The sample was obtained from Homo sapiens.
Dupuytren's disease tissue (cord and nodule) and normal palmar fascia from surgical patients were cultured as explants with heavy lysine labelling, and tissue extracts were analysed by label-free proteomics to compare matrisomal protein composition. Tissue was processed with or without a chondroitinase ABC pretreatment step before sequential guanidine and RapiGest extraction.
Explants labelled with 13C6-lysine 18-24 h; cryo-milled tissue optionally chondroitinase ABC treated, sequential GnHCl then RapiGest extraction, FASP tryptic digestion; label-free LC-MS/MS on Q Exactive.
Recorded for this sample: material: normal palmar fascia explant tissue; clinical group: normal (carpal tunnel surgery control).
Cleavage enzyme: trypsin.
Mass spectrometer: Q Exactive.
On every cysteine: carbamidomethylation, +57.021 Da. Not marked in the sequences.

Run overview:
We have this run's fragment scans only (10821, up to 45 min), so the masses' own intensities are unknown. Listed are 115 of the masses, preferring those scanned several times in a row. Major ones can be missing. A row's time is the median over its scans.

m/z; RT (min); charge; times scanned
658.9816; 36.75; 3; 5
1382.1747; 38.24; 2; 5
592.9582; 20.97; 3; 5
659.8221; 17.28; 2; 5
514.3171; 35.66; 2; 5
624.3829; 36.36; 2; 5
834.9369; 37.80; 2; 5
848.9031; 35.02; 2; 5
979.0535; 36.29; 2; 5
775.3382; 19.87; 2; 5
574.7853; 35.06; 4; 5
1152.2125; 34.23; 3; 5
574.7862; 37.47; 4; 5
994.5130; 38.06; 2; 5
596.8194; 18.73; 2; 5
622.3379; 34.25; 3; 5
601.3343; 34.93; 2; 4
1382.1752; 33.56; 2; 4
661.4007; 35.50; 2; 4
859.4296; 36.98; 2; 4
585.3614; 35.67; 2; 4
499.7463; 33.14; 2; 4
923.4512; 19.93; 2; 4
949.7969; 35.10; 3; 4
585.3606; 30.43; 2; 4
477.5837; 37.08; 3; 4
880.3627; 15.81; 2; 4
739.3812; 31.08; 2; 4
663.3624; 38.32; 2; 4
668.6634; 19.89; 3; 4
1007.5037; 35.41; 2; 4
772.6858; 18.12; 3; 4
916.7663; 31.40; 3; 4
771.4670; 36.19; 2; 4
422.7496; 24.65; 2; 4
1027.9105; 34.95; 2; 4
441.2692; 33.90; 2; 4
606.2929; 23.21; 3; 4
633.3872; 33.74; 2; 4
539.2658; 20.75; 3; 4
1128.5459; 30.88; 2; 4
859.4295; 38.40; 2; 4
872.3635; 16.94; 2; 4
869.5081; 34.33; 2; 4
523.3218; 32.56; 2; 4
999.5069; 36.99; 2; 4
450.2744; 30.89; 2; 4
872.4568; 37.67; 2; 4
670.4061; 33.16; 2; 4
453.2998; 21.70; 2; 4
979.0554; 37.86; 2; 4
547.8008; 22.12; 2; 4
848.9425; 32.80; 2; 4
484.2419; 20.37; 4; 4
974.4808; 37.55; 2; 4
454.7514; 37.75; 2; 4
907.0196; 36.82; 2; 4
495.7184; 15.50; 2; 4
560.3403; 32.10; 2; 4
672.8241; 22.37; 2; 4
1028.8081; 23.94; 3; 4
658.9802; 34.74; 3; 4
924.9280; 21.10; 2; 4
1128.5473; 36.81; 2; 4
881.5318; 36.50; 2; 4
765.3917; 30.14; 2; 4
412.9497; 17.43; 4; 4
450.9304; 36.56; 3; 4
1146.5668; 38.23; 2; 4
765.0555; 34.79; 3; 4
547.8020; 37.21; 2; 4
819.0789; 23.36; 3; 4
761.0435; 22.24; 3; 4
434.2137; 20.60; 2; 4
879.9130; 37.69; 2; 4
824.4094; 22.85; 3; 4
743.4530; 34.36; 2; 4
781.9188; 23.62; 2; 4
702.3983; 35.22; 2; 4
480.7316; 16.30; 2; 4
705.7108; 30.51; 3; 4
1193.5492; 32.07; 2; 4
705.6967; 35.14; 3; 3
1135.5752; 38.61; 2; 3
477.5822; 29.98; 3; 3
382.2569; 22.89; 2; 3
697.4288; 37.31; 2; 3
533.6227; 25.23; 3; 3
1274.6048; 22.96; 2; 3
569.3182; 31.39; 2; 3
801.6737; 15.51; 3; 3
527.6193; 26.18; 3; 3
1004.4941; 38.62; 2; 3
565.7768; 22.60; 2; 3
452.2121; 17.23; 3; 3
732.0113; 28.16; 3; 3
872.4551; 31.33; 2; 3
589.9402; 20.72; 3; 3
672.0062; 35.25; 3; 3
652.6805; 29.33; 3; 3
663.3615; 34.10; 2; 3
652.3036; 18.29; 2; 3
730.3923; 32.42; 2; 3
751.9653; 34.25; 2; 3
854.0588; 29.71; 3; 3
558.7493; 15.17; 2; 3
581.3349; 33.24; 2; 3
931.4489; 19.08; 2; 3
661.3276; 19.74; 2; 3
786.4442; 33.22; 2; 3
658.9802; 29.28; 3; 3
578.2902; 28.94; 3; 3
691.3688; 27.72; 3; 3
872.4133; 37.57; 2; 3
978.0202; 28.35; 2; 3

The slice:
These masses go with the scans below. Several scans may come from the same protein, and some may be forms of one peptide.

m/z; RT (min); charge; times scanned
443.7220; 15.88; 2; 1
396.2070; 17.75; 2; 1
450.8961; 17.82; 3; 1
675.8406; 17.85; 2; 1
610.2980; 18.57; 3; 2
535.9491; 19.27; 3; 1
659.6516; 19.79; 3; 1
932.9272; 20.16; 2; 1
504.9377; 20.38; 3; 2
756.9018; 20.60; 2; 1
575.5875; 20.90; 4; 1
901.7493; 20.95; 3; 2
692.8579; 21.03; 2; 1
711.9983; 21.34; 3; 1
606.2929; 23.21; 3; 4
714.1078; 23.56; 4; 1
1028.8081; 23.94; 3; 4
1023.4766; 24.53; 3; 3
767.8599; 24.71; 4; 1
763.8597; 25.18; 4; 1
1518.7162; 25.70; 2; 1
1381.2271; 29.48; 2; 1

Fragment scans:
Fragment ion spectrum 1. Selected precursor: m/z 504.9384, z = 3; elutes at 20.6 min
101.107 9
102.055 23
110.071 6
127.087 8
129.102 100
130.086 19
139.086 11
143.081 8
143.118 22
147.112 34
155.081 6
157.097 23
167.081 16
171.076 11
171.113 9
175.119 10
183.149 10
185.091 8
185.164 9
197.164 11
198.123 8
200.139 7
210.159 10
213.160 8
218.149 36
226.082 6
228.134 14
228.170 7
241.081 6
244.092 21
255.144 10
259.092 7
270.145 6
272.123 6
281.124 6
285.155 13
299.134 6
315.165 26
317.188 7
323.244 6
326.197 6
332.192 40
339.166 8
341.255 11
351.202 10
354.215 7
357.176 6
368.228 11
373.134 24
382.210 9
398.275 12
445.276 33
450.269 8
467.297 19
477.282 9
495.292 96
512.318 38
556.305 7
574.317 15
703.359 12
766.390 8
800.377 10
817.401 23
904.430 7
Fragment matches: 147.112 -> y1+, 218.149 -> y2+, 332.192 -> y3+, 445.276 -> y4+, 574.317 -> y5+, 703.359 -> y6+, 817.401 -> y7+, 904.430 -> y8+, 228.170 -> b2+, 341.255 -> b3+, 398.275 -> b4+, 512.318 -> b5+, 129.102 -> y1-H2O+, 130.086 -> y1-NH3+, 200.139 -> y2-H2O+, 315.165 -> y3-NH3+, 556.305 -> y5-H2O+, 800.377 -> y7-NH3+, 210.159 -> b2-H2O+, 323.244 -> b3-H2O+, 495.292 -> b5-NH3+, 101.107 -> a1+, 143.118 -> internal LG-CO, 157.097 -> internal PS-CO, 167.081 -> internal PS-H2O, 171.113 -> internal LG, 185.091 -> internal PS, 185.164 -> internal VL-CO, 213.160 -> internal VL, 226.082 -> internal NE-H2O, 228.134 -> internal LN, 241.081 -> internal EE-H2O, 244.092 -> internal NE, 259.092 -> internal EE, 281.124 -> internal NPS-H2O, 285.155 -> internal LGN, 299.134 -> internal NPS, 339.166 -> internal ELN-H2O, 357.176 -> internal ELN, 373.134 -> internal NEE, 382.210 -> internal LGNP, 102.055 -> imm. E
Peptide candidates: {"KVLGNPSNEELNAK": "very high"}

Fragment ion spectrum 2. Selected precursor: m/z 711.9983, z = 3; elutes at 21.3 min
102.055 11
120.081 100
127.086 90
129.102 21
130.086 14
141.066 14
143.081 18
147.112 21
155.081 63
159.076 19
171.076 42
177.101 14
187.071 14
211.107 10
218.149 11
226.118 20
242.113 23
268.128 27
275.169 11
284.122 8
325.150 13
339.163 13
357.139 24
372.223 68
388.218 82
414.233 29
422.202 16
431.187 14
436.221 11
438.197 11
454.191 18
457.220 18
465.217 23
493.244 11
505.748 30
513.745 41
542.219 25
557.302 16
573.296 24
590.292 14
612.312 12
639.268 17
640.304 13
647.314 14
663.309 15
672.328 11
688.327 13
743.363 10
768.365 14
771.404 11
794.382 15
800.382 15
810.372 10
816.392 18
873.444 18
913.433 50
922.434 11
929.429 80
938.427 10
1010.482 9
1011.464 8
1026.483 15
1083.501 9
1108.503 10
Fragment matches: no assignments
Peptide candidates: no confident match

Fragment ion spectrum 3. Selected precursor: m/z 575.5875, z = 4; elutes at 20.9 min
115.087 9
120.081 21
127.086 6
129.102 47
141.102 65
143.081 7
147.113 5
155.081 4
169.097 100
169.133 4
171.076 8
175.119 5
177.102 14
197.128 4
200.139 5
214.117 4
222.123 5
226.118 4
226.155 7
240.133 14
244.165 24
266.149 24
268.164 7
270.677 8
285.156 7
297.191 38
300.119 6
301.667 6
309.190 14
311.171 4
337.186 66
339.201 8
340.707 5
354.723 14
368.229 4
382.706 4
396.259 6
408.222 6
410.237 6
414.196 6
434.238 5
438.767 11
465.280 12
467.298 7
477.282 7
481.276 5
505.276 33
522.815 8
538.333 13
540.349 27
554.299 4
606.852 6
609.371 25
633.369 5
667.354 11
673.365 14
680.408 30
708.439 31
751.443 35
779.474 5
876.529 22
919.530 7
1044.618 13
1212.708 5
Fragment matches: 147.113 -> y1+, 244.165 -> y2+, 540.349 -> y5+, 270.677 -> y5++, 708.439 -> y7+, 354.723 -> y7++, 779.474 -> y8+, 876.529 -> y9+, 438.767 -> y9++, 1044.618 -> y11+, 522.815 -> y11++, 1212.708 -> y13+, 606.852 -> y13++, 226.155 -> b2+, 396.259 -> b4+, 467.298 -> b5+, 538.333 -> b6+, 609.371 -> b7+, 680.408 -> b8+, 340.707 -> b8++, 751.443 -> b9+, 919.530 -> b11+, 129.102 -> y1-H2O+, 214.117 -> internal AAA, 240.133 -> internal AAP, 266.149 -> internal PAP, 268.164 -> internal PVA, 285.156 -> internal AAAA, 297.191 -> internal PAK, 311.171 -> internal AAAP, 337.186 -> internal APAP, 339.201 -> internal PVAA, 368.229 -> internal APAK, 410.237 -> internal PVAAA, 434.238 -> internal PAPAP, 465.280 -> internal PAPAK, 481.276 -> internal PVAAAA, 505.276 -> internal PAPAPA
Peptide candidates: {"KPVAAAAAAPAPAPAPAPAPAPAKPK": "very high"}

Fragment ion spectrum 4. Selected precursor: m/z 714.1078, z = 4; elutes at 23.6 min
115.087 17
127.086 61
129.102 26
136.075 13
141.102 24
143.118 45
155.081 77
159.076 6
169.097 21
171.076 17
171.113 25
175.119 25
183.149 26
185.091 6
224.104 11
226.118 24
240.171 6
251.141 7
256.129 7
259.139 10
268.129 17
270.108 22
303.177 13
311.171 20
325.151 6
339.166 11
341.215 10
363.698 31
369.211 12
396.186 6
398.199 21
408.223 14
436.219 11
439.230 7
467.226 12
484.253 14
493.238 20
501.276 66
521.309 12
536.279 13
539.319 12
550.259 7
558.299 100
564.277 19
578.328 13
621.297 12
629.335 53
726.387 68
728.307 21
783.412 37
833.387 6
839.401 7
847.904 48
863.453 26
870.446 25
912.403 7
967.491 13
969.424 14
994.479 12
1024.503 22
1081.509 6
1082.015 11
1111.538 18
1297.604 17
Fragment matches: 175.119 -> y1+, 303.177 -> y3+, 501.276 -> y5+, 251.141 -> y5++, 558.299 -> y6+, 629.335 -> y7+, 726.387 -> y8+, 363.698 -> y8++, 783.412 -> y9+, 870.446 -> y10+, 967.491 -> y11+, 484.253 -> y11++, 1024.503 -> y12+, 1111.538 -> y13+, 1297.604 -> y15+, 847.904 -> y19++, 171.113 -> b2+, 539.319 -> b6+, 863.453 -> b10+, 839.401 -> y19-NH3++, 311.171 -> b4-H2O+, 408.223 -> b5-H2O+, 521.309 -> b6-H2O+, 578.328 -> b7-H2O+, 143.118 -> a2+, 127.086 -> internal GP-CO, 141.102 -> internal PA-CO, 155.081 -> internal GP, 159.076 -> internal TG, 169.097 -> internal PA, 171.076 -> internal P[+15.9949]G, 185.091 -> internal PS, 226.118 -> internal GPA, 256.129 -> internal TGP, 268.129 -> internal GPP[+15.9949], 270.108 -> internal PGD, 325.151 -> internal GPP[+15.9949]G, 339.166 -> internal P[+15.9949]GPA, 369.211 -> internal LTGP, 396.186 -> internal P[+15.9949]GPAG, 436.219 -> internal PP[+15.9949]GPA, 467.226 -> internal P[+15.9949]GPAGA, 493.238 -> internal PP[+15.9949]GPAG
Peptide candidates: {"GLTGPIGPP[+15.9949]GPAGAPGDKGESGPSGPAGPTGAR": "moderate"}

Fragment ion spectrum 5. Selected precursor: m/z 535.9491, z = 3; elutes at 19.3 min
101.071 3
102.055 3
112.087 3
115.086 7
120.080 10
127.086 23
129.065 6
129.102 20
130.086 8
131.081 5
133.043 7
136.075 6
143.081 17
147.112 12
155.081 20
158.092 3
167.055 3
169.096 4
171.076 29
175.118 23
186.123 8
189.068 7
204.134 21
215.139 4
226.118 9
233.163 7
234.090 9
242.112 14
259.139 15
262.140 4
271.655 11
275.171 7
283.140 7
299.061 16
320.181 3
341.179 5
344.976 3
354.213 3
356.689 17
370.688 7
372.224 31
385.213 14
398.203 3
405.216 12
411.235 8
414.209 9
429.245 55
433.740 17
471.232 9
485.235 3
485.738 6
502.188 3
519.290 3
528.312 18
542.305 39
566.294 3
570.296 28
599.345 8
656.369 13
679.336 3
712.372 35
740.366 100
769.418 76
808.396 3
Fragment matches: 147.112 -> y1+, 204.134 -> y2+, 275.171 -> y3+, 372.224 -> y4+, 429.245 -> y5+, 528.312 -> y6+, 599.345 -> y7+, 656.369 -> y8+, 769.418 -> y9+, 385.213 -> y9++, 433.740 -> y10++, 129.065 -> b2+, 414.209 -> b4+, 471.232 -> b5+, 570.296 -> b6+, 740.366 -> b8+, 370.688 -> b8++, 129.102 -> y1-H2O+, 130.086 -> y1-NH3+, 186.123 -> y2-H2O+, 354.213 -> y4-H2O+, 101.071 -> a2+, 542.305 -> a6+, 712.372 -> a8+, 127.086 -> internal GP-CO, 143.081 -> internal P[+15.9949]G-CO, 155.081 -> internal GP, 169.096 -> internal PA, 171.076 -> internal P[+15.9949]G, 226.118 -> internal GPA, 242.112 -> internal P[+15.9949]GA, 283.140 -> internal GPAG, 341.179 -> internal P[+15.9949]GAV, 398.203 -> internal P[+15.9949]GAVG, 102.055 -> imm. E, 112.087 -> imm. R-NH3
Peptide candidates: {"AGERGVP[+15.9949]GPP[+15.9949]GAVGPAGK": "moderate"}

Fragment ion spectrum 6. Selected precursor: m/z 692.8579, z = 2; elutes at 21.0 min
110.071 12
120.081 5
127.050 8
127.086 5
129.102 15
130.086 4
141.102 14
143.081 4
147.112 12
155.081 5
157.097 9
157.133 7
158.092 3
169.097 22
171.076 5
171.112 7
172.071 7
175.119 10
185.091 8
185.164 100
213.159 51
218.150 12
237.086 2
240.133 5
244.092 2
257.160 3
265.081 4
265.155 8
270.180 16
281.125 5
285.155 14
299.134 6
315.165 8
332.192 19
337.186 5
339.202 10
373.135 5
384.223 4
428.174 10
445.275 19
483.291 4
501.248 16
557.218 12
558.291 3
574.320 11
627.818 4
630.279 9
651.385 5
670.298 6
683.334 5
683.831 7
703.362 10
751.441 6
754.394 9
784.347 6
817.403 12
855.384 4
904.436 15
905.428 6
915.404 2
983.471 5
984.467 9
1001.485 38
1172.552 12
Against scan 1, the neutral mass is about 128.09 Da lighter. Recurring here: that scan's y1+, y2+, y3+, y4+, y5+, y6+, y7+ and y8+. Moved by the same mass: that scan's b3+ to 213.159 (b2+ here), b4+ to 270.180 (b3+ here), b5+ to 384.223 (b4+ here).
Fragment matches: 147.112 -> y1+, 218.150 -> y2+, 332.192 -> y3+, 445.275 -> y4+, 574.320 -> y5+, 703.362 -> y6+, 817.403 -> y7+, 904.436 -> y8+, 1001.485 -> y9+, 501.248 -> y9++, 1172.552 -> y11+, 213.159 -> b2+, 270.180 -> b3+, 384.223 -> b4+, 129.102 -> y1-H2O+, 130.086 -> y1-NH3+, 315.165 -> y3-NH3+, 983.471 -> y9-H2O+, 984.467 -> y9-NH3+, 185.164 -> a2+, 157.097 -> internal PS-CO, 171.112 -> internal LG, 172.071 -> internal GN, 185.091 -> internal PS, 244.092 -> internal NE, 281.125 -> internal NPS-H2O, 285.155 -> internal LGN, 299.134 -> internal NPS, 373.135 -> internal NEE, 428.174 -> internal PSNE, 557.218 -> internal PSNEE, 670.298 -> internal PSNEEL
Peptide candidates: {"VLGNPSNEELNAK": "very high"}

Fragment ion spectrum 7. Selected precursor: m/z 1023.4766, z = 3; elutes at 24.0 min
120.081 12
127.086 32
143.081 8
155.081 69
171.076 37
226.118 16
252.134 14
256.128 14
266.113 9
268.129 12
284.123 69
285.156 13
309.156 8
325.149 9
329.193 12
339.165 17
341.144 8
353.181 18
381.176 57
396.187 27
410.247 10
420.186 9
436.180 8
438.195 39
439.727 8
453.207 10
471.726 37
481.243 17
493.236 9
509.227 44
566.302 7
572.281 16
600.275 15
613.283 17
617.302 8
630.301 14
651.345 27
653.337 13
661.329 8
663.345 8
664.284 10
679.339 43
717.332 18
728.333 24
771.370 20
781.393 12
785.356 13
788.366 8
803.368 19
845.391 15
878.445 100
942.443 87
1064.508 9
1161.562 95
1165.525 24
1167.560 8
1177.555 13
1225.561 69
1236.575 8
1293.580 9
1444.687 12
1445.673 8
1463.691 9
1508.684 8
Fragment matches: 329.193 -> y3+, 630.301 -> y6+, 717.332 -> y7+, 788.366 -> y8+, 845.391 -> y9+, 942.443 -> y10+, 471.726 -> y10++, 1225.561 -> y13+, 613.283 -> y13++, 1508.684 -> y16+, 803.368 -> y17++, 679.339 -> b8+, 1463.691 -> b16+, 566.302 -> y6-CH4SO+, 653.337 -> y7-CH4SO+, 781.393 -> y9-CH4SO+, 878.445 -> y10-CH4SO+, 439.727 -> y10-CH4SO++, 1064.508 -> y12-CH4SO+, 1161.562 -> y13-CH4SO+, 771.370 -> y17-CH4SO++, 661.329 -> b8-H2O+, 1445.673 -> b16-H2O+, 651.345 -> a8+, 226.118 -> internal PGA, 252.134 -> internal GPP, 266.113 -> internal PGE-H2O, 268.129 -> internal P[+15.9949]GP, 284.123 -> internal PGE, 309.156 -> internal GPPG, 325.149 -> internal GPP[+15.9949]G, 339.165 -> internal PP[+15.9949]GA, 341.144 -> internal GEPG, 381.176 -> internal P[+15.9949]GPP[+15.9949], 396.187 -> internal P[+15.9949]GPQ, 438.195 -> internal P[+15.9949]GPP[+15.9949]G, 453.207 -> internal P[+15.9949]GPQG, 600.275 -> internal P[+15.9949]GPQGF, 120.081 -> imm. F
Peptide candidates: {"GLP[+15.9949]GPP[+15.9949]GAP[+15.9949]GPQGFQGPPGEPGEPGASGPM[+15.9949]GPR": "very low"}

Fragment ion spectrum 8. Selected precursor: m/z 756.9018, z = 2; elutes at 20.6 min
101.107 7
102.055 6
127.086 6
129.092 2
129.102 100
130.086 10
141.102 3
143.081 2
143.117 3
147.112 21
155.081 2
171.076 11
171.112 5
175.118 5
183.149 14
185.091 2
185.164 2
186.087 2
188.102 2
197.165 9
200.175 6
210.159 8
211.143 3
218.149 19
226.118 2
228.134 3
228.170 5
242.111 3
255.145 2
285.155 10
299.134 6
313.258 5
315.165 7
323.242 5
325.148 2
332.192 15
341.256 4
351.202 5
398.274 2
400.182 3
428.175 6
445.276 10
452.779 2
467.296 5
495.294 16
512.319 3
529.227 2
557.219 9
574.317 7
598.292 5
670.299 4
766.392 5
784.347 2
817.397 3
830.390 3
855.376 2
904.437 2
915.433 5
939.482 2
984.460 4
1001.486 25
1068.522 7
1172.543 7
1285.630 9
Same neutral mass as scan 1, in a different charge state and at about the same time. Recurring here: that scan's b5+, y1+, y2+, y3+, y4+, y5+, y7+ and y8+.
Fragment matches: 147.112 -> y1+, 218.149 -> y2+, 332.192 -> y3+, 445.276 -> y4+, 574.317 -> y5+, 817.397 -> y7+, 904.437 -> y8+, 1001.486 -> y9+, 1172.543 -> y11+, 1285.630 -> y12+, 228.170 -> b2+, 341.256 -> b3+, 398.274 -> b4+, 512.319 -> b5+, 939.482 -> b9+, 1068.522 -> b10+, 129.102 -> y1-H2O+, 130.086 -> y1-NH3+, 315.165 -> y3-NH3+, 984.460 -> y9-NH3+, 210.159 -> b2-H2O+, 211.143 -> b2-NH3+, 323.242 -> b3-H2O+, 495.294 -> b5-NH3+, 101.107 -> a1+, 200.175 -> a2+, 313.258 -> a3+, 143.117 -> internal LG-CO, 171.112 -> internal LG, 185.091 -> internal PS, 186.087 -> internal NA, 228.134 -> internal LN, 285.155 -> internal LGN, 299.134 -> internal NPS, 428.175 -> internal PSNE, 557.219 -> internal PSNEE, 670.299 -> internal PSNEEL, 102.055 -> imm. E
Peptide candidates: {"KVLGNPSNEELNAK": "very high"}

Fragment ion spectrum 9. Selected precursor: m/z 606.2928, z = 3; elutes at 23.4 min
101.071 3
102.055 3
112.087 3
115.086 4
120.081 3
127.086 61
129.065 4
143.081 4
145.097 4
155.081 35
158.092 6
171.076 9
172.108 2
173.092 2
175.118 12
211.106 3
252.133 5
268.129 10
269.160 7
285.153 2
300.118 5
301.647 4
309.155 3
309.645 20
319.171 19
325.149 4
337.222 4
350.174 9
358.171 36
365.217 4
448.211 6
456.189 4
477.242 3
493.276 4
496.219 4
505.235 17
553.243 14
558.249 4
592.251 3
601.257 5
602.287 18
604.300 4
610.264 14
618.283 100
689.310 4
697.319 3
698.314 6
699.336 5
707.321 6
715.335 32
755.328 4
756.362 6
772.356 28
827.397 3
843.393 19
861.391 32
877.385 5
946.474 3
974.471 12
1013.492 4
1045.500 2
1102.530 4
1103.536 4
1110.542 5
Fragment matches: 175.118 -> y1+, 319.171 -> y3+, 448.211 -> y4+, 505.235 -> y5+, 618.283 -> y6+, 309.645 -> y6++, 715.335 -> y7+, 358.171 -> y7++, 772.356 -> y8+, 843.393 -> y9+, 1013.492 -> y11+, 1110.542 -> y12+, 604.300 -> y13++, 155.081 -> b2+, 268.129 -> b3+, 325.149 -> b4+, 553.243 -> b6+, 610.264 -> b7+, 707.321 -> b8+, 861.391 -> b10+, 974.471 -> b11+, 1102.530 -> b13+, 158.092 -> y1-NH3+, 601.257 -> y6-NH3+, 697.319 -> y7-H2O+, 698.314 -> y7-NH3+, 755.328 -> y8-NH3+, 592.251 -> b7-H2O+, 689.310 -> b8-H2O+, 127.086 -> a2+, 946.474 -> a11+, 101.071 -> internal AG-CO, 129.065 -> internal AG, 143.081 -> internal P[+15.9949]G-CO, 171.076 -> internal P[+15.9949]G, 211.106 -> internal PP[+15.9949], 252.133 -> internal GPP, 300.118 -> internal P[+15.9949]GE, 309.155 -> internal GPPG, 365.217 -> internal PPGL, 456.189 -> internal P[+15.9949]GPMG, 493.276 -> internal PPGLAG, 496.219 -> internal PP[+15.9949]GPM, 102.055 -> imm. E, 112.087 -> imm. R-NH3, 1103.536 -> b13+ isotope
Peptide candidates: {"GPP[+15.9949]GPMGPPGLAGPP[+15.9949]GESGR": "low", "GPPGPM[+15.9949]GPPGLAGPP[+15.9949]GESGR": "very low"}

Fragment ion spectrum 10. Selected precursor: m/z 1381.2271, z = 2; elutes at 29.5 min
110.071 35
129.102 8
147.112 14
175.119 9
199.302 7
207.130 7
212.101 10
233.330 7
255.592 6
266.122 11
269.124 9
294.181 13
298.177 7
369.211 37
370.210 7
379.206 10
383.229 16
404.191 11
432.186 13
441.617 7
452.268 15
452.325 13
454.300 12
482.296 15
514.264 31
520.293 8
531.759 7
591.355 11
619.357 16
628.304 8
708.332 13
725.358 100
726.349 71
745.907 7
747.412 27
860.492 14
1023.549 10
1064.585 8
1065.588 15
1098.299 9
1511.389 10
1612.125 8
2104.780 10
Fragment matches: 147.112 -> y1+, 294.181 -> y2+, 514.264 -> y4+, 628.304 -> y5+, 725.358 -> y6+, 298.177 -> b3+, 369.211 -> b4+, 482.296 -> b5+, 619.357 -> b6+, 747.412 -> b7+, 860.492 -> b8+, 1023.549 -> b9+, 129.102 -> y1-H2O+, 708.332 -> y6-NH3+, 454.300 -> a5+, 591.355 -> a6+, 212.101 -> internal PN, 266.122 -> internal HQ, 269.124 -> internal PNG, 379.206 -> internal IHQ, 383.229 -> internal PTAI, 432.186 -> internal PNGY, 110.071 -> imm. H
Peptide candidates: {"VPTAIHQLYLDSNKIETIPNGYFK": "very high"}

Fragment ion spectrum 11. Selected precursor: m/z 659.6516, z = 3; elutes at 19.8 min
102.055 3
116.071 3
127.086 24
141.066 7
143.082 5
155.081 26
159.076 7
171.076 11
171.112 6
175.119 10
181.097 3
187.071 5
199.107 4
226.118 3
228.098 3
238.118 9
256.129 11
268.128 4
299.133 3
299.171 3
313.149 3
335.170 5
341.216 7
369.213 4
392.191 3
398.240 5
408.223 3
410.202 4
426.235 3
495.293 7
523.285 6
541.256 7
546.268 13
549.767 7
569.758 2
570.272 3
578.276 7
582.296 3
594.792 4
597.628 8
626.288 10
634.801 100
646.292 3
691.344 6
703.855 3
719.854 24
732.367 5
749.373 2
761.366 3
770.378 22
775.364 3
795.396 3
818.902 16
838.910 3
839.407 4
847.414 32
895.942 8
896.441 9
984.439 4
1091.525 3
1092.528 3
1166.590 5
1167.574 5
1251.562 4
Fragment matches: 175.119 -> y1+, 546.268 -> y6+, 549.767 -> y11++, 578.276 -> y12++, 634.801 -> y13++, 691.344 -> y14++, 719.854 -> y15++, 770.378 -> y16++, 818.902 -> y17++, 847.414 -> y18++, 895.942 -> y19++, 597.628 -> y19+++, 187.071 -> b2+, 984.439 -> y10-NH3+, 541.256 -> y11-NH3++, 569.758 -> y12-NH3++, 1251.562 -> y13-NH3+, 626.288 -> y13-NH3++, 761.366 -> y16-H2O++, 159.076 -> a2+, 256.129 -> a3+, 127.086 -> internal PG-CO, 143.082 -> internal P[+15.9949]G-CO, 155.081 -> internal PG, 171.076 -> internal P[+15.9949]G, 171.112 -> internal GL, 181.097 -> internal PT-H2O, 199.107 -> internal PT, 228.098 -> internal GGP[+15.9949], 268.128 -> internal P[+15.9949]GP, 313.149 -> internal GPTG, 369.213 -> internal PTGL, 410.202 -> internal PGPTG, 523.285 -> internal PGPTGL, 102.055 -> imm. E, 896.441 -> y19++ isotope
Peptide candidates: {"GEPGPTGLP[+15.9949]GPP[+15.9949]GERGGP[+15.9949]GSR": "moderate"}

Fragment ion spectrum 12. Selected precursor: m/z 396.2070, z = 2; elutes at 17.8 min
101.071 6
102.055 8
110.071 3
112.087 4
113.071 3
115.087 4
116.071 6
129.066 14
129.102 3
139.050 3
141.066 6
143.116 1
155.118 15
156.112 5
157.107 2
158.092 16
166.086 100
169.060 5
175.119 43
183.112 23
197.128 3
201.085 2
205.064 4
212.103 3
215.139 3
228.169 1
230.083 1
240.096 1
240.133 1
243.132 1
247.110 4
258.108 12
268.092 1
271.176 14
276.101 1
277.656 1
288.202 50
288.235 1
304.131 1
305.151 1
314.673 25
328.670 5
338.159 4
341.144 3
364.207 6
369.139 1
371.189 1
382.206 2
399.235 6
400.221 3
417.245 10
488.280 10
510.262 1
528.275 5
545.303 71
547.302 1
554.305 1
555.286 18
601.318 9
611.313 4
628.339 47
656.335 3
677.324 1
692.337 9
Fragment matches: 175.119 -> y1+, 288.202 -> y2+, 417.245 -> y3+, 488.280 -> y4+, 545.303 -> y5+, 692.337 -> y6+, 247.110 -> b2+, 304.131 -> b3+, 157.107 -> y1-H2O+, 158.092 -> y1-NH3+, 271.176 -> y2-NH3+, 399.235 -> y3-H2O+, 400.221 -> y3-NH3+, 528.275 -> y5-NH3+, 628.339 -> y6-CH4SO+, 338.159 -> y6-NH3++, 183.112 -> b2-CH4SO+, 240.133 -> b3-CH4SO+, 364.207 -> parent-CH4SO++, 240.096 -> internal GAE-H2O, 258.108 -> internal GAE, 276.101 -> internal M[+15.9949]GA, 371.189 -> internal GAEL, 102.055 -> imm. E, 112.087 -> imm. R-NH3
Peptide candidates: {"VM[+15.9949]GAELR": "moderate", "VM[+15.9949]GAEIR": "very low"}

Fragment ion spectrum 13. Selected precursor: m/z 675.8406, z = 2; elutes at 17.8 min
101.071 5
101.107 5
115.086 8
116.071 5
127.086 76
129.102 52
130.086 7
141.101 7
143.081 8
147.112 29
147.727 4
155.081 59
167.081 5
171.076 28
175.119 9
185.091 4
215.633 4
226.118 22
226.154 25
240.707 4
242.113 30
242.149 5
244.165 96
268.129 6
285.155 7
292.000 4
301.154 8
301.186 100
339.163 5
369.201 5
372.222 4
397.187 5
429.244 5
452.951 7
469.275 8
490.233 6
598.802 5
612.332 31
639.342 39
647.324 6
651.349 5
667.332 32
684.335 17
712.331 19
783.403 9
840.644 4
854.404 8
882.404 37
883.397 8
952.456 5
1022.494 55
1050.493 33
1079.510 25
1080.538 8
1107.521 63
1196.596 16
Fragment matches: 147.112 -> y1+, 244.165 -> y2+, 301.186 -> y3+, 372.222 -> y4+, 469.275 -> y5+, 639.342 -> y7+, 783.403 -> y9+, 1196.596 -> y13+, 598.802 -> y13++, 647.324 -> y14++, 155.081 -> b2+, 226.118 -> b3+, 712.331 -> b8+, 882.404 -> b10+, 490.233 -> b11++, 1050.493 -> b12+, 1107.521 -> b13+, 129.102 -> y1-H2O+, 130.086 -> y1-NH3+, 226.154 -> y2-H2O+, 127.086 -> a2+, 684.335 -> a8+, 854.404 -> a10+, 1022.494 -> a12+, 667.332 -> parent-NH3++, 143.081 -> internal P[+15.9949]G-CO, 171.076 -> internal P[+15.9949]G, 268.129 -> internal P[+15.9949]GP, 339.163 -> internal P[+15.9949]GPA, 101.107 -> imm. K
Peptide candidates: {"GPAGERGSP[+15.9949]GPAGPK": "moderate"}

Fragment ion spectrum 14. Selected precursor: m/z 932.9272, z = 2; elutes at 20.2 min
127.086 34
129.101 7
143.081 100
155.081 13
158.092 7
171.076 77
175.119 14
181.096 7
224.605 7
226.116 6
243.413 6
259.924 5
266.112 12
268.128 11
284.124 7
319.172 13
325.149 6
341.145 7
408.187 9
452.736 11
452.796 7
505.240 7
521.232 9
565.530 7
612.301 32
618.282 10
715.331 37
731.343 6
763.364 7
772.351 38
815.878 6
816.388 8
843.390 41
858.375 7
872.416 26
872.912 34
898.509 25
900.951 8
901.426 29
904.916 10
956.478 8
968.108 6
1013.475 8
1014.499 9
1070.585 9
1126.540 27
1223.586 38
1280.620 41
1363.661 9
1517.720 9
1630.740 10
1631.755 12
Fragment matches: 175.119 -> y1+, 319.172 -> y3+, 505.240 -> y5+, 618.282 -> y6+, 715.331 -> y7+, 772.351 -> y8+, 843.390 -> y9+, 956.478 -> y10+, 1126.540 -> y12+, 1223.586 -> y13+, 612.301 -> y13++, 1280.620 -> y14+, 171.076 -> b2+, 284.124 -> b3+, 341.145 -> b4+, 158.092 -> y1-NH3+, 1363.661 -> y15-CH4SO+, 1517.720 -> y17-CH4SO+, 266.112 -> b3-H2O+, 521.232 -> b6-CH4SO+, 143.081 -> a2+, 127.086 -> internal GP-CO, 155.081 -> internal GP, 226.116 -> internal AGP, 268.128 -> internal P[+15.9949]GP, 325.149 -> internal GPP[+15.9949]G
Peptide candidates: {"GP[+15.9949]P[+15.9949]GPM[+15.9949]GPP[+15.9949]GLAGPP[+15.9949]GESGR": "very low", "GP[+15.9949]P[+15.9949]GP[+15.9949]MGPP[+15.9949]GLAGPP[+15.9949]GESGR": "very low", "GPP[+15.9949]GP[+15.9949]M[+15.9949]GPP[+15.9949]GLAGPP[+15.9949]GESGR": "very low"}

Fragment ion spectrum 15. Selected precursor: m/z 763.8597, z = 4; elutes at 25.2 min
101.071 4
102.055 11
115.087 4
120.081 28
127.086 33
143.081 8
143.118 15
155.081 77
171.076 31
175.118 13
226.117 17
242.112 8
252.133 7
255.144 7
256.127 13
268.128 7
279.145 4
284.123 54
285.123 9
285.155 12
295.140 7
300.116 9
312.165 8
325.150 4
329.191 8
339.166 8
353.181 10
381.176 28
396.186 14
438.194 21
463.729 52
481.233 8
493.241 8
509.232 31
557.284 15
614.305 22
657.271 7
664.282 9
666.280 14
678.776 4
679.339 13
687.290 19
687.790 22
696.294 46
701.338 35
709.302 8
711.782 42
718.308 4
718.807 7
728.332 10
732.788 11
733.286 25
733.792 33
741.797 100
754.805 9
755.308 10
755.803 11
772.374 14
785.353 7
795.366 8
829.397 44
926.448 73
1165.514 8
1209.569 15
Fragment matches: 175.118 -> y1+, 329.191 -> y3+, 557.284 -> y5+, 279.145 -> y5++, 614.305 -> y6+, 701.338 -> y7+, 772.374 -> y8+, 829.397 -> y9+, 926.448 -> y10+, 463.729 -> y10++, 1209.569 -> y13+, 795.366 -> y17++, 679.339 -> b8+, 255.144 -> y2-NH3+, 312.165 -> y3-NH3+, 143.118 -> a2+, 226.117 -> internal PGA, 242.112 -> internal P[+15.9949]GA, 252.133 -> internal GPP, 268.128 -> internal P[+15.9949]GP, 284.123 -> internal PGE, 325.150 -> internal GPP[+15.9949]G, 339.166 -> internal PP[+15.9949]GA, 381.176 -> internal P[+15.9949]GPP[+15.9949], 396.186 -> internal P[+15.9949]GPQ, 438.194 -> internal P[+15.9949]GPP[+15.9949]G, 509.232 -> internal P[+15.9949]GPP[+15.9949]GA, 101.071 -> imm. Q, 102.055 -> imm. E, 120.081 -> imm. F
Peptide candidates: {"GLP[+15.9949]GPP[+15.9949]GAP[+15.9949]GPQGFQGPPGEPGEPGASGPMGPR": "very low"}

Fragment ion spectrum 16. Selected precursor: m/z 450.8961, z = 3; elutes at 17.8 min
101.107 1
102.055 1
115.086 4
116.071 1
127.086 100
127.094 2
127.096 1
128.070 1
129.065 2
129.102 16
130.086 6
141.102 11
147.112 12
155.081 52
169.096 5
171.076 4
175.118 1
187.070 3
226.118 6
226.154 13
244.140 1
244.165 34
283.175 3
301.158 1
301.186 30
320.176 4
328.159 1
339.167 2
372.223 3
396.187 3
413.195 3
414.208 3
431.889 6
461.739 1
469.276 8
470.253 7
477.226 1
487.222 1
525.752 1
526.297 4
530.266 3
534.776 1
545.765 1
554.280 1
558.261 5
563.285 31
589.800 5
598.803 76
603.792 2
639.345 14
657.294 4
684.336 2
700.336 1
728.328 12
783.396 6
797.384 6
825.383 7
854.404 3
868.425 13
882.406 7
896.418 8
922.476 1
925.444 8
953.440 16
Fragment matches: 147.112 -> y1+, 244.165 -> y2+, 301.186 -> y3+, 372.223 -> y4+, 469.276 -> y5+, 526.297 -> y6+, 639.345 -> y7+, 320.176 -> y7++, 783.396 -> y9+, 470.253 -> y10++, 534.776 -> y11++, 563.285 -> y12++, 598.803 -> y13++, 431.889 -> y14+++, 155.081 -> b2+, 226.118 -> b3+, 825.383 -> b9+, 413.195 -> b9++, 882.406 -> b10+, 525.752 -> b12++, 129.102 -> y1-H2O+, 130.086 -> y1-NH3+, 226.154 -> y2-H2O+, 283.175 -> y3-H2O+, 922.476 -> y10-NH3+, 461.739 -> y10-NH3++, 554.280 -> y12-H2O++, 589.800 -> y13-H2O++, 127.086 -> a2+, 797.384 -> a9+, 854.404 -> a10+, 129.065 -> internal AG, 141.102 -> internal PA-CO, 169.096 -> internal PA, 171.076 -> internal P[+15.9949]G, 187.070 -> internal GE, 339.167 -> internal P[+15.9949]GPA, 396.187 -> internal P[+15.9949]GPAG, 414.208 -> internal AGER, 101.107 -> imm. K, 102.055 -> imm. E
Peptide candidates: {"GPAGERGSP[+15.9949]GPAGPK": "high"}

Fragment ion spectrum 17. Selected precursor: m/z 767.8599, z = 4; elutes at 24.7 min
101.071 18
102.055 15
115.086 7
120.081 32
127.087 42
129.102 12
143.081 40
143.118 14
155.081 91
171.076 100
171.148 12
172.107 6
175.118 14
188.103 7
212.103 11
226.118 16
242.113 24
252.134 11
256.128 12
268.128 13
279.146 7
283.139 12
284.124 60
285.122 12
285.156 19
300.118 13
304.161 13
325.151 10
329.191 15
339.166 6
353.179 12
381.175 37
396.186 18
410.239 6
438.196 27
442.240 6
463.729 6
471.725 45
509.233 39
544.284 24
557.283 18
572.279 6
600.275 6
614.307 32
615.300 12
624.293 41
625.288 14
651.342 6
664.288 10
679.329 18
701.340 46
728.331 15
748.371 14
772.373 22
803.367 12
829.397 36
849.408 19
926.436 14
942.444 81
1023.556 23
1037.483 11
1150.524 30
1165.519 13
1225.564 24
Fragment matches: 175.118 -> y1+, 329.191 -> y3+, 557.283 -> y5+, 279.146 -> y5++, 614.307 -> y6+, 701.340 -> y7+, 772.373 -> y8+, 829.397 -> y9+, 942.444 -> y10+, 471.725 -> y10++, 1225.564 -> y13+, 803.367 -> y17++, 679.329 -> b8+, 849.408 -> b10+, 143.118 -> a2+, 651.342 -> a8+, 242.113 -> internal P[+15.9949]GA, 252.134 -> internal GPP, 268.128 -> internal P[+15.9949]GP, 283.139 -> internal GPQ, 284.124 -> internal PGE, 300.118 -> internal GEP[+15.9949], 325.151 -> internal GPP[+15.9949]G, 339.166 -> internal PP[+15.9949]GA, 381.175 -> internal P[+15.9949]GPP[+15.9949], 396.186 -> internal P[+15.9949]GPQ, 438.196 -> internal P[+15.9949]GPP[+15.9949]G, 509.233 -> internal P[+15.9949]GPP[+15.9949]GA, 600.275 -> internal P[+15.9949]GPQGF, 101.071 -> imm. Q, 102.055 -> imm. E, 120.081 -> imm. F
Peptide candidates: {"GLP[+15.9949]GPP[+15.9949]GAP[+15.9949]GPQGFQGPPGEPGEP[+15.9949]GASGPMGPR": "very low"}

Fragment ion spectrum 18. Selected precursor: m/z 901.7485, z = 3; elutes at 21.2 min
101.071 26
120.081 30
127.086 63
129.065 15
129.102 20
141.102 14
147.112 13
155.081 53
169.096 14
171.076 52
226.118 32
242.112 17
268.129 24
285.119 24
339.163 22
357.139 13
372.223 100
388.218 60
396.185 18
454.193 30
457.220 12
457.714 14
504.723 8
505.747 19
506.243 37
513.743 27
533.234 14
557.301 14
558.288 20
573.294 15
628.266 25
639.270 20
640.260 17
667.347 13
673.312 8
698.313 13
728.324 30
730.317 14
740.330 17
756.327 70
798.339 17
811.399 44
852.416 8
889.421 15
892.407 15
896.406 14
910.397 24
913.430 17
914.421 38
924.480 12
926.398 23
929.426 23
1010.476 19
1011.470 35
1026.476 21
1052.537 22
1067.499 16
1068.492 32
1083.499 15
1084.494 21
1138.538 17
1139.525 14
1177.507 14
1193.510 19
Fragment matches: 147.112 -> y1+, 372.223 -> y4+, 557.301 -> y6+, 913.430 -> y10+, 457.220 -> y10++, 1010.476 -> y11+, 505.747 -> y11++, 1067.499 -> y12+, 1138.538 -> y13+, 889.421 -> y20++, 129.065 -> b2+, 242.112 -> b3+, 756.327 -> b8+, 926.398 -> b10+, 1193.510 -> b13+, 129.102 -> y1-H2O+, 896.406 -> y10-NH3+, 101.071 -> a2+, 728.324 -> a8+, 226.118 -> internal GPA, 268.129 -> internal P[+15.9949]GP, 339.163 -> internal P[+15.9949]GPA, 357.139 -> internal AP[+15.9949]GD, 396.185 -> internal P[+15.9949]GPAG, 454.193 -> internal PP[+15.9949]GAD, 628.266 -> internal P[+15.9949]GDRGE, 120.081 -> imm. F
Peptide candidates: {"GAP[+15.9949]GDRGEP[+15.9949]GPP[+15.9949]GPAGFAGPP[+15.9949]GADGQPGAK": "very low", "GAP[+15.9949]GDRGEP[+15.9949]GPP[+15.9949]GPAGFAGPPGADGQP[+15.9949]GAK": "very low"}

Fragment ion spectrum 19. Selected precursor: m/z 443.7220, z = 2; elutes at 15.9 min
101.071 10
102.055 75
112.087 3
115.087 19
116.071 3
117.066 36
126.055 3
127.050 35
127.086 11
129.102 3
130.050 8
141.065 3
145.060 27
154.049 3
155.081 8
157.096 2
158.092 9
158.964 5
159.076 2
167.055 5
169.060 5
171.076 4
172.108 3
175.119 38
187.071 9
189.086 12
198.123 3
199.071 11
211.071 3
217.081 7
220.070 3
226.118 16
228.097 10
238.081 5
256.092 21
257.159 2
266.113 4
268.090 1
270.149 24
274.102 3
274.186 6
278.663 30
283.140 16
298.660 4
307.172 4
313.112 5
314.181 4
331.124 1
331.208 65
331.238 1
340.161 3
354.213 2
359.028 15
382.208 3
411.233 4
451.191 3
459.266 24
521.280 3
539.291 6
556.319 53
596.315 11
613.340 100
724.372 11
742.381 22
Fragment matches: 175.119 -> y1+, 274.186 -> y2+, 331.208 -> y3+, 459.266 -> y4+, 556.319 -> y5+, 278.663 -> y5++, 613.340 -> y6+, 307.172 -> y6++, 742.381 -> y7+, 145.060 -> b2+, 274.102 -> b3+, 331.124 -> b4+, 158.092 -> y1-NH3+, 257.159 -> y2-NH3+, 314.181 -> y3-NH3+, 539.291 -> y5-NH3+, 270.149 -> y5-NH3++, 596.315 -> y6-NH3+, 298.660 -> y6-NH3++, 724.372 -> y7-H2O+, 127.050 -> b2-H2O+, 256.092 -> b3-H2O+, 313.112 -> b4-H2O+, 117.066 -> a2+, 127.086 -> internal GP-CO, 129.102 -> internal GV-CO, 155.081 -> internal GP, 157.096 -> internal GV, 159.076 -> internal EG-CO, 169.060 -> internal EG-H2O, 187.071 -> internal EG, 189.086 -> internal SE-CO, 198.123 -> internal PQ-CO, 199.071 -> internal SE-H2O, 217.081 -> internal SE, 226.118 -> internal PQ, 283.140 -> internal GPQ, 340.161 -> internal GPQG, 382.208 -> internal PQGV, 101.071 -> imm. Q, 102.055 -> imm. E, 112.087 -> imm. R-NH3
Peptide candidates: {"GSEGPQGVR": "very high"}

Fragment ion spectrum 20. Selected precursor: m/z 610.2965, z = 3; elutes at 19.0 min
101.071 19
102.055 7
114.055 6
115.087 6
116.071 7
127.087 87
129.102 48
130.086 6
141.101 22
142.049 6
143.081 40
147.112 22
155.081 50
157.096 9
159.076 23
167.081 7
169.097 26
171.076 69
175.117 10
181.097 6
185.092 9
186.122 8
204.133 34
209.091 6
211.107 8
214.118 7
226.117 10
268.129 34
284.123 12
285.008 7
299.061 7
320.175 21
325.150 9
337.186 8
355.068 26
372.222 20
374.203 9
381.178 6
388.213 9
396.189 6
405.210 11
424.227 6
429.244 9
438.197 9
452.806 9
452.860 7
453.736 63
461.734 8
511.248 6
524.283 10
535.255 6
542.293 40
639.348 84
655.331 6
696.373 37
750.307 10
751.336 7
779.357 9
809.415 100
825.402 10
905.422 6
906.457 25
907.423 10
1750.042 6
Fragment matches: 147.112 -> y1+, 204.133 -> y2+, 372.222 -> y4+, 429.244 -> y5+, 542.293 -> y6+, 639.348 -> y7+, 320.175 -> y7++, 696.373 -> y8+, 809.415 -> y9+, 405.210 -> y9++, 906.457 -> y10+, 453.736 -> y10++, 157.096 -> b2+, 130.086 -> y1-NH3+, 186.122 -> y2-H2O+, 779.357 -> y18-H2O++, 905.422 -> b11-H2O+, 129.102 -> a2+, 127.087 -> internal GP-CO, 141.101 -> internal PA-CO, 143.081 -> internal P[+15.9949]G-CO, 155.081 -> internal GP, 169.097 -> internal PA, 171.076 -> internal P[+15.9949]G, 211.107 -> internal PP[+15.9949], 226.117 -> internal AGP, 268.129 -> internal GPP[+15.9949], 284.123 -> internal P[+15.9949]GP[+15.9949], 325.150 -> internal GPP[+15.9949]G, 381.178 -> internal PP[+15.9949]GP[+15.9949], 396.189 -> internal P[+15.9949]GPAG, 438.197 -> internal P[+15.9949]GPP[+15.9949]G
Peptide candidates: {"VGPP[+15.9949]GP[+15.9949]SGNAGPP[+15.9949]GPP[+15.9949]GPAGK": "very low", "VGP[+15.9949]P[+15.9949]GPSGNAGPP[+15.9949]GPP[+15.9949]GPAGK": "very low", "VGPP[+15.9949]GPSGNAGP[+15.9949]P[+15.9949]GPP[+15.9949]GPAGK": "very low"}

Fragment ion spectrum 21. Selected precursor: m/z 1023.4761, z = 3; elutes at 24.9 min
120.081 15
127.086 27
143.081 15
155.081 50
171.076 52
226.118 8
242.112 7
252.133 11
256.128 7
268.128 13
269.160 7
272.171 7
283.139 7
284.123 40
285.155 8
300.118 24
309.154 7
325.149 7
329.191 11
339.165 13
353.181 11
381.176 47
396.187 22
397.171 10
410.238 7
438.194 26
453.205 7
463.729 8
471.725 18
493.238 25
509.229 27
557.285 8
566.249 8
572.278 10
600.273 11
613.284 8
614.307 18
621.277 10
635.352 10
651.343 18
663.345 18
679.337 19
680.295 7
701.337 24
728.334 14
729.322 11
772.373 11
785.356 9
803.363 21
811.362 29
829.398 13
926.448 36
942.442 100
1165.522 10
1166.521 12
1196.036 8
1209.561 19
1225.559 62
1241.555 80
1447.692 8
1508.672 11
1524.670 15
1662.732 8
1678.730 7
Fragment matches: 272.171 -> y2+, 329.191 -> y3+, 557.285 -> y5+, 614.307 -> y6+, 701.337 -> y7+, 772.373 -> y8+, 829.398 -> y9+, 942.442 -> y10+, 471.725 -> y10++, 1225.559 -> y13+, 613.284 -> y13++, 1524.670 -> y16+, 811.362 -> y17++, 1678.730 -> y18+, 663.345 -> b8+, 1447.692 -> b16+, 635.352 -> a8+, 226.118 -> internal PGA, 242.112 -> internal GAP[+15.9949], 252.133 -> internal GPP, 268.128 -> internal P[+15.9949]GP, 283.139 -> internal GPQ, 284.123 -> internal GEP, 300.118 -> internal P[+15.9949]GE, 309.154 -> internal GPPG, 325.149 -> internal GPP[+15.9949]G, 339.165 -> internal PGAP[+15.9949], 396.187 -> internal P[+15.9949]GPQ, 397.171 -> internal PP[+15.9949]GE, 453.205 -> internal P[+15.9949]GPQG, 493.238 -> internal P[+15.9949]GPPGA, 600.273 -> internal P[+15.9949]GPQGF, 120.081 -> imm. F
Peptide candidates: {"GLP[+15.9949]GPPGAP[+15.9949]GPQGFQGPP[+15.9949]GEPGEP[+15.9949]GASGPMGPR": "very low", "GLP[+15.9949]GPP[+15.9949]GAPGPQGFQGPP[+15.9949]GEPGEP[+15.9949]GASGPMGPR": "very low"}

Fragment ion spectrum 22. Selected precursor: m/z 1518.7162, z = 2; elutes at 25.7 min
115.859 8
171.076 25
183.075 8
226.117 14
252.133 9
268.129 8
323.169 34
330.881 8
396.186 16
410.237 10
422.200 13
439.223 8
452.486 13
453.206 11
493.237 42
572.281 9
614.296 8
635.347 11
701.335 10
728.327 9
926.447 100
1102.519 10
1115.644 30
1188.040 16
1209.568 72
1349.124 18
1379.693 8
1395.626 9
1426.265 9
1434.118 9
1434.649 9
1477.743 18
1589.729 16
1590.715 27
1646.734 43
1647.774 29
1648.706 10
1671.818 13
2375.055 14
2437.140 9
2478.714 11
Fragment matches: 614.296 -> y6+, 701.335 -> y7+, 926.447 -> y10+, 1209.568 -> y13+, 1395.626 -> y15+, 1589.729 -> y17+, 1646.734 -> y18+, 1102.519 -> y23++, 323.169 -> b4-H2O+, 171.076 -> internal P[+15.9949]G, 226.117 -> internal PQ, 252.133 -> internal PGP, 268.129 -> internal P[+15.9949]GP, 396.186 -> internal P[+15.9949]GAPG, 493.237 -> internal PP[+15.9949]GAPG
Peptide candidates: {"GLP[+15.9949]GPP[+15.9949]GAPGPQGFQGPPGEPGEPGASGPMGPR": "very low", "GLP[+15.9949]GPPGAP[+15.9949]GPQGFQGPPGEPGEPGASGPMGPR": "very low"}

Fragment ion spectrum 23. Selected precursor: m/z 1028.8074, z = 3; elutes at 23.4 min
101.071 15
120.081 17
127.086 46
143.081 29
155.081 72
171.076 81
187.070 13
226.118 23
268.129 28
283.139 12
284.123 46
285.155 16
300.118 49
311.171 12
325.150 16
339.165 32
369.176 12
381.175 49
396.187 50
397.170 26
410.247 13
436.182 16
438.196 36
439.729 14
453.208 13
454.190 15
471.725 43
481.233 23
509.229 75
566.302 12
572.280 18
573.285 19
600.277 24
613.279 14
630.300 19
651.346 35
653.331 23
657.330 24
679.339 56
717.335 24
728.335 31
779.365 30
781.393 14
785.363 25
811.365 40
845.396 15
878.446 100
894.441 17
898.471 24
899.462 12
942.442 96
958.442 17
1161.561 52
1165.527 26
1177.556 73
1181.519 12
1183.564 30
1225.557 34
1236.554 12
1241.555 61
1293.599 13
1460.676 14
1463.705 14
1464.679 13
Fragment matches: 573.285 -> y5+, 630.300 -> y6+, 717.335 -> y7+, 845.396 -> y9+, 942.442 -> y10+, 471.725 -> y10++, 1241.555 -> y13+, 811.365 -> y17++, 679.339 -> b8+, 1463.705 -> b16+, 566.302 -> y6-CH4SO+, 613.279 -> y6-NH3+, 653.331 -> y7-CH4SO+, 781.393 -> y9-CH4SO+, 878.446 -> y10-CH4SO+, 439.729 -> y10-CH4SO++, 1177.556 -> y13-CH4SO+, 1460.676 -> y16-CH4SO+, 779.365 -> y17-CH4SO++, 651.346 -> a8+, 226.118 -> internal PGA, 268.129 -> internal P[+15.9949]GP, 283.139 -> internal GPQ, 284.123 -> internal PGE, 300.118 -> internal GEP[+15.9949], 325.150 -> internal GPP[+15.9949]G, 339.165 -> internal PP[+15.9949]GA, 381.175 -> internal P[+15.9949]GPP[+15.9949], 396.187 -> internal P[+15.9949]GPQ, 397.170 -> internal PGEP[+15.9949], 438.196 -> internal P[+15.9949]GPP[+15.9949]G, 453.208 -> internal P[+15.9949]GPQG, 454.190 -> internal PGEP[+15.9949]G, 600.277 -> internal P[+15.9949]GPQGF, 101.071 -> imm. Q, 120.081 -> imm. F
Peptide candidates: {"GLP[+15.9949]GPP[+15.9949]GAP[+15.9949]GPQGFQGPPGEP[+15.9949]GEPGASGPM[+15.9949]GPR": "very low"}

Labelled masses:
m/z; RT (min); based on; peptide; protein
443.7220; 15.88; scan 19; GSEGPQGVR; COL1A1
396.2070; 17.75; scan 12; VM[+15.9949]GAELR (I or L uncertain); MYL1 (or a close relative)
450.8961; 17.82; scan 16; GPAGERGSP[+15.9949]GPAGPK; COL1A1
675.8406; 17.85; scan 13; GPAGERGSP[+15.9949]GPAGPK (uncertain); COL1A1, if the peptide is right
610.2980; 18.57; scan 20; VGPP[+15.9949]GP[+15.9949]SGNAGPP[+15.9949]GPP[+15.9949]GPAGK (only a guess); COL1A1, if the peptide is right
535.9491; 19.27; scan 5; AGERGVP[+15.9949]GPP[+15.9949]GAVGPAGK (uncertain); COL1A1, if the peptide is right
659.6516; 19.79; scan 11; GEPGPTGLP[+15.9949]GPP[+15.9949]GERGGP[+15.9949]GSR (uncertain); COL1A1, if the peptide is right
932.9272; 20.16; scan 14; GP[+15.9949]P[+15.9949]GPM[+15.9949]GPP[+15.9949]GLAGPP[+15.9949]GESGR (only a guess); COL1A1, if the peptide is right
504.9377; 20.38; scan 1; KVLGNPSNEELNAK; MYL1
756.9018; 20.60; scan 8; KVLGNPSNEELNAK; MYL1
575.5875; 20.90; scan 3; KPVAAAAAAPAPAPAPAPAPAPAKPK; MYL1
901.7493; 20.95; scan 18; GAP[+15.9949]GDRGEP[+15.9949]GPP[+15.9949]GPAGFAGPP[+15.9949]GADGQPGAK (only a guess); COL1A1, if the peptide is right
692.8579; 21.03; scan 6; VLGNPSNEELNAK; MYL1
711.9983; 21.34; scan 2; unassigned; -
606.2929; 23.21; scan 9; GPP[+15.9949]GPMGPPGLAGPP[+15.9949]GESGR (uncertain); COL1A1, if the peptide is right
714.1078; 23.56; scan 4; GLTGPIGPP[+15.9949]GPAGAPGDKGESGPSGPAGPTGAR (uncertain); COL1A1, if the peptide is right
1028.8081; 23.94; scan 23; GLP[+15.9949]GPP[+15.9949]GAP[+15.9949]GPQGFQGPPGEP[+15.9949]GEPGASGPM[+15.9949]GPR (only a guess); COL1A1, if the peptide is right
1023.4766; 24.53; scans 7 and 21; GLP[+15.9949]GPP[+15.9949]GAP[+15.9949]GPQGFQGPPGEPGEPGASGPM[+15.9949]GPR (only a guess); COL1A1, if the peptide is right
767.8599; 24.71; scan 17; GLP[+15.9949]GPP[+15.9949]GAP[+15.9949]GPQGFQGPPGEPGEP[+15.9949]GASGPMGPR (only a guess); COL1A1, if the peptide is right
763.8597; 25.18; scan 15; GLP[+15.9949]GPP[+15.9949]GAP[+15.9949]GPQGFQGPPGEPGEPGASGPMGPR (only a guess); COL1A1, if the peptide is right
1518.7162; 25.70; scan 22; GLP[+15.9949]GPP[+15.9949]GAPGPQGFQGPPGEPGEPGASGPMGPR (only a guess); COL1A1, if the peptide is right
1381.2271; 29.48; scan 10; VPTAIHQLYLDSNKIETIPNGYFK; PRELP

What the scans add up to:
- Scans 1, 3, 6, 8 and 12: 4 peptides of Myosin light chain 1/3, skeletal muscle isoform (MYL1, P05976). These scans cover residues 9-34, 93-106 and 147-153 of its 194 residues. 1 of the peptides could also come from a close relative.
- Scans 16 and 19: 2 peptides of Collagen alpha-1(I) chain (COL1A1, P02452). These scans cover residues 362-370 and 506-520 of its 1464 residues. Scans 4, 5, 7, 9, 11, 13, 14, 15, 17, 18, 20, 21, 22 and 23 may belong here too.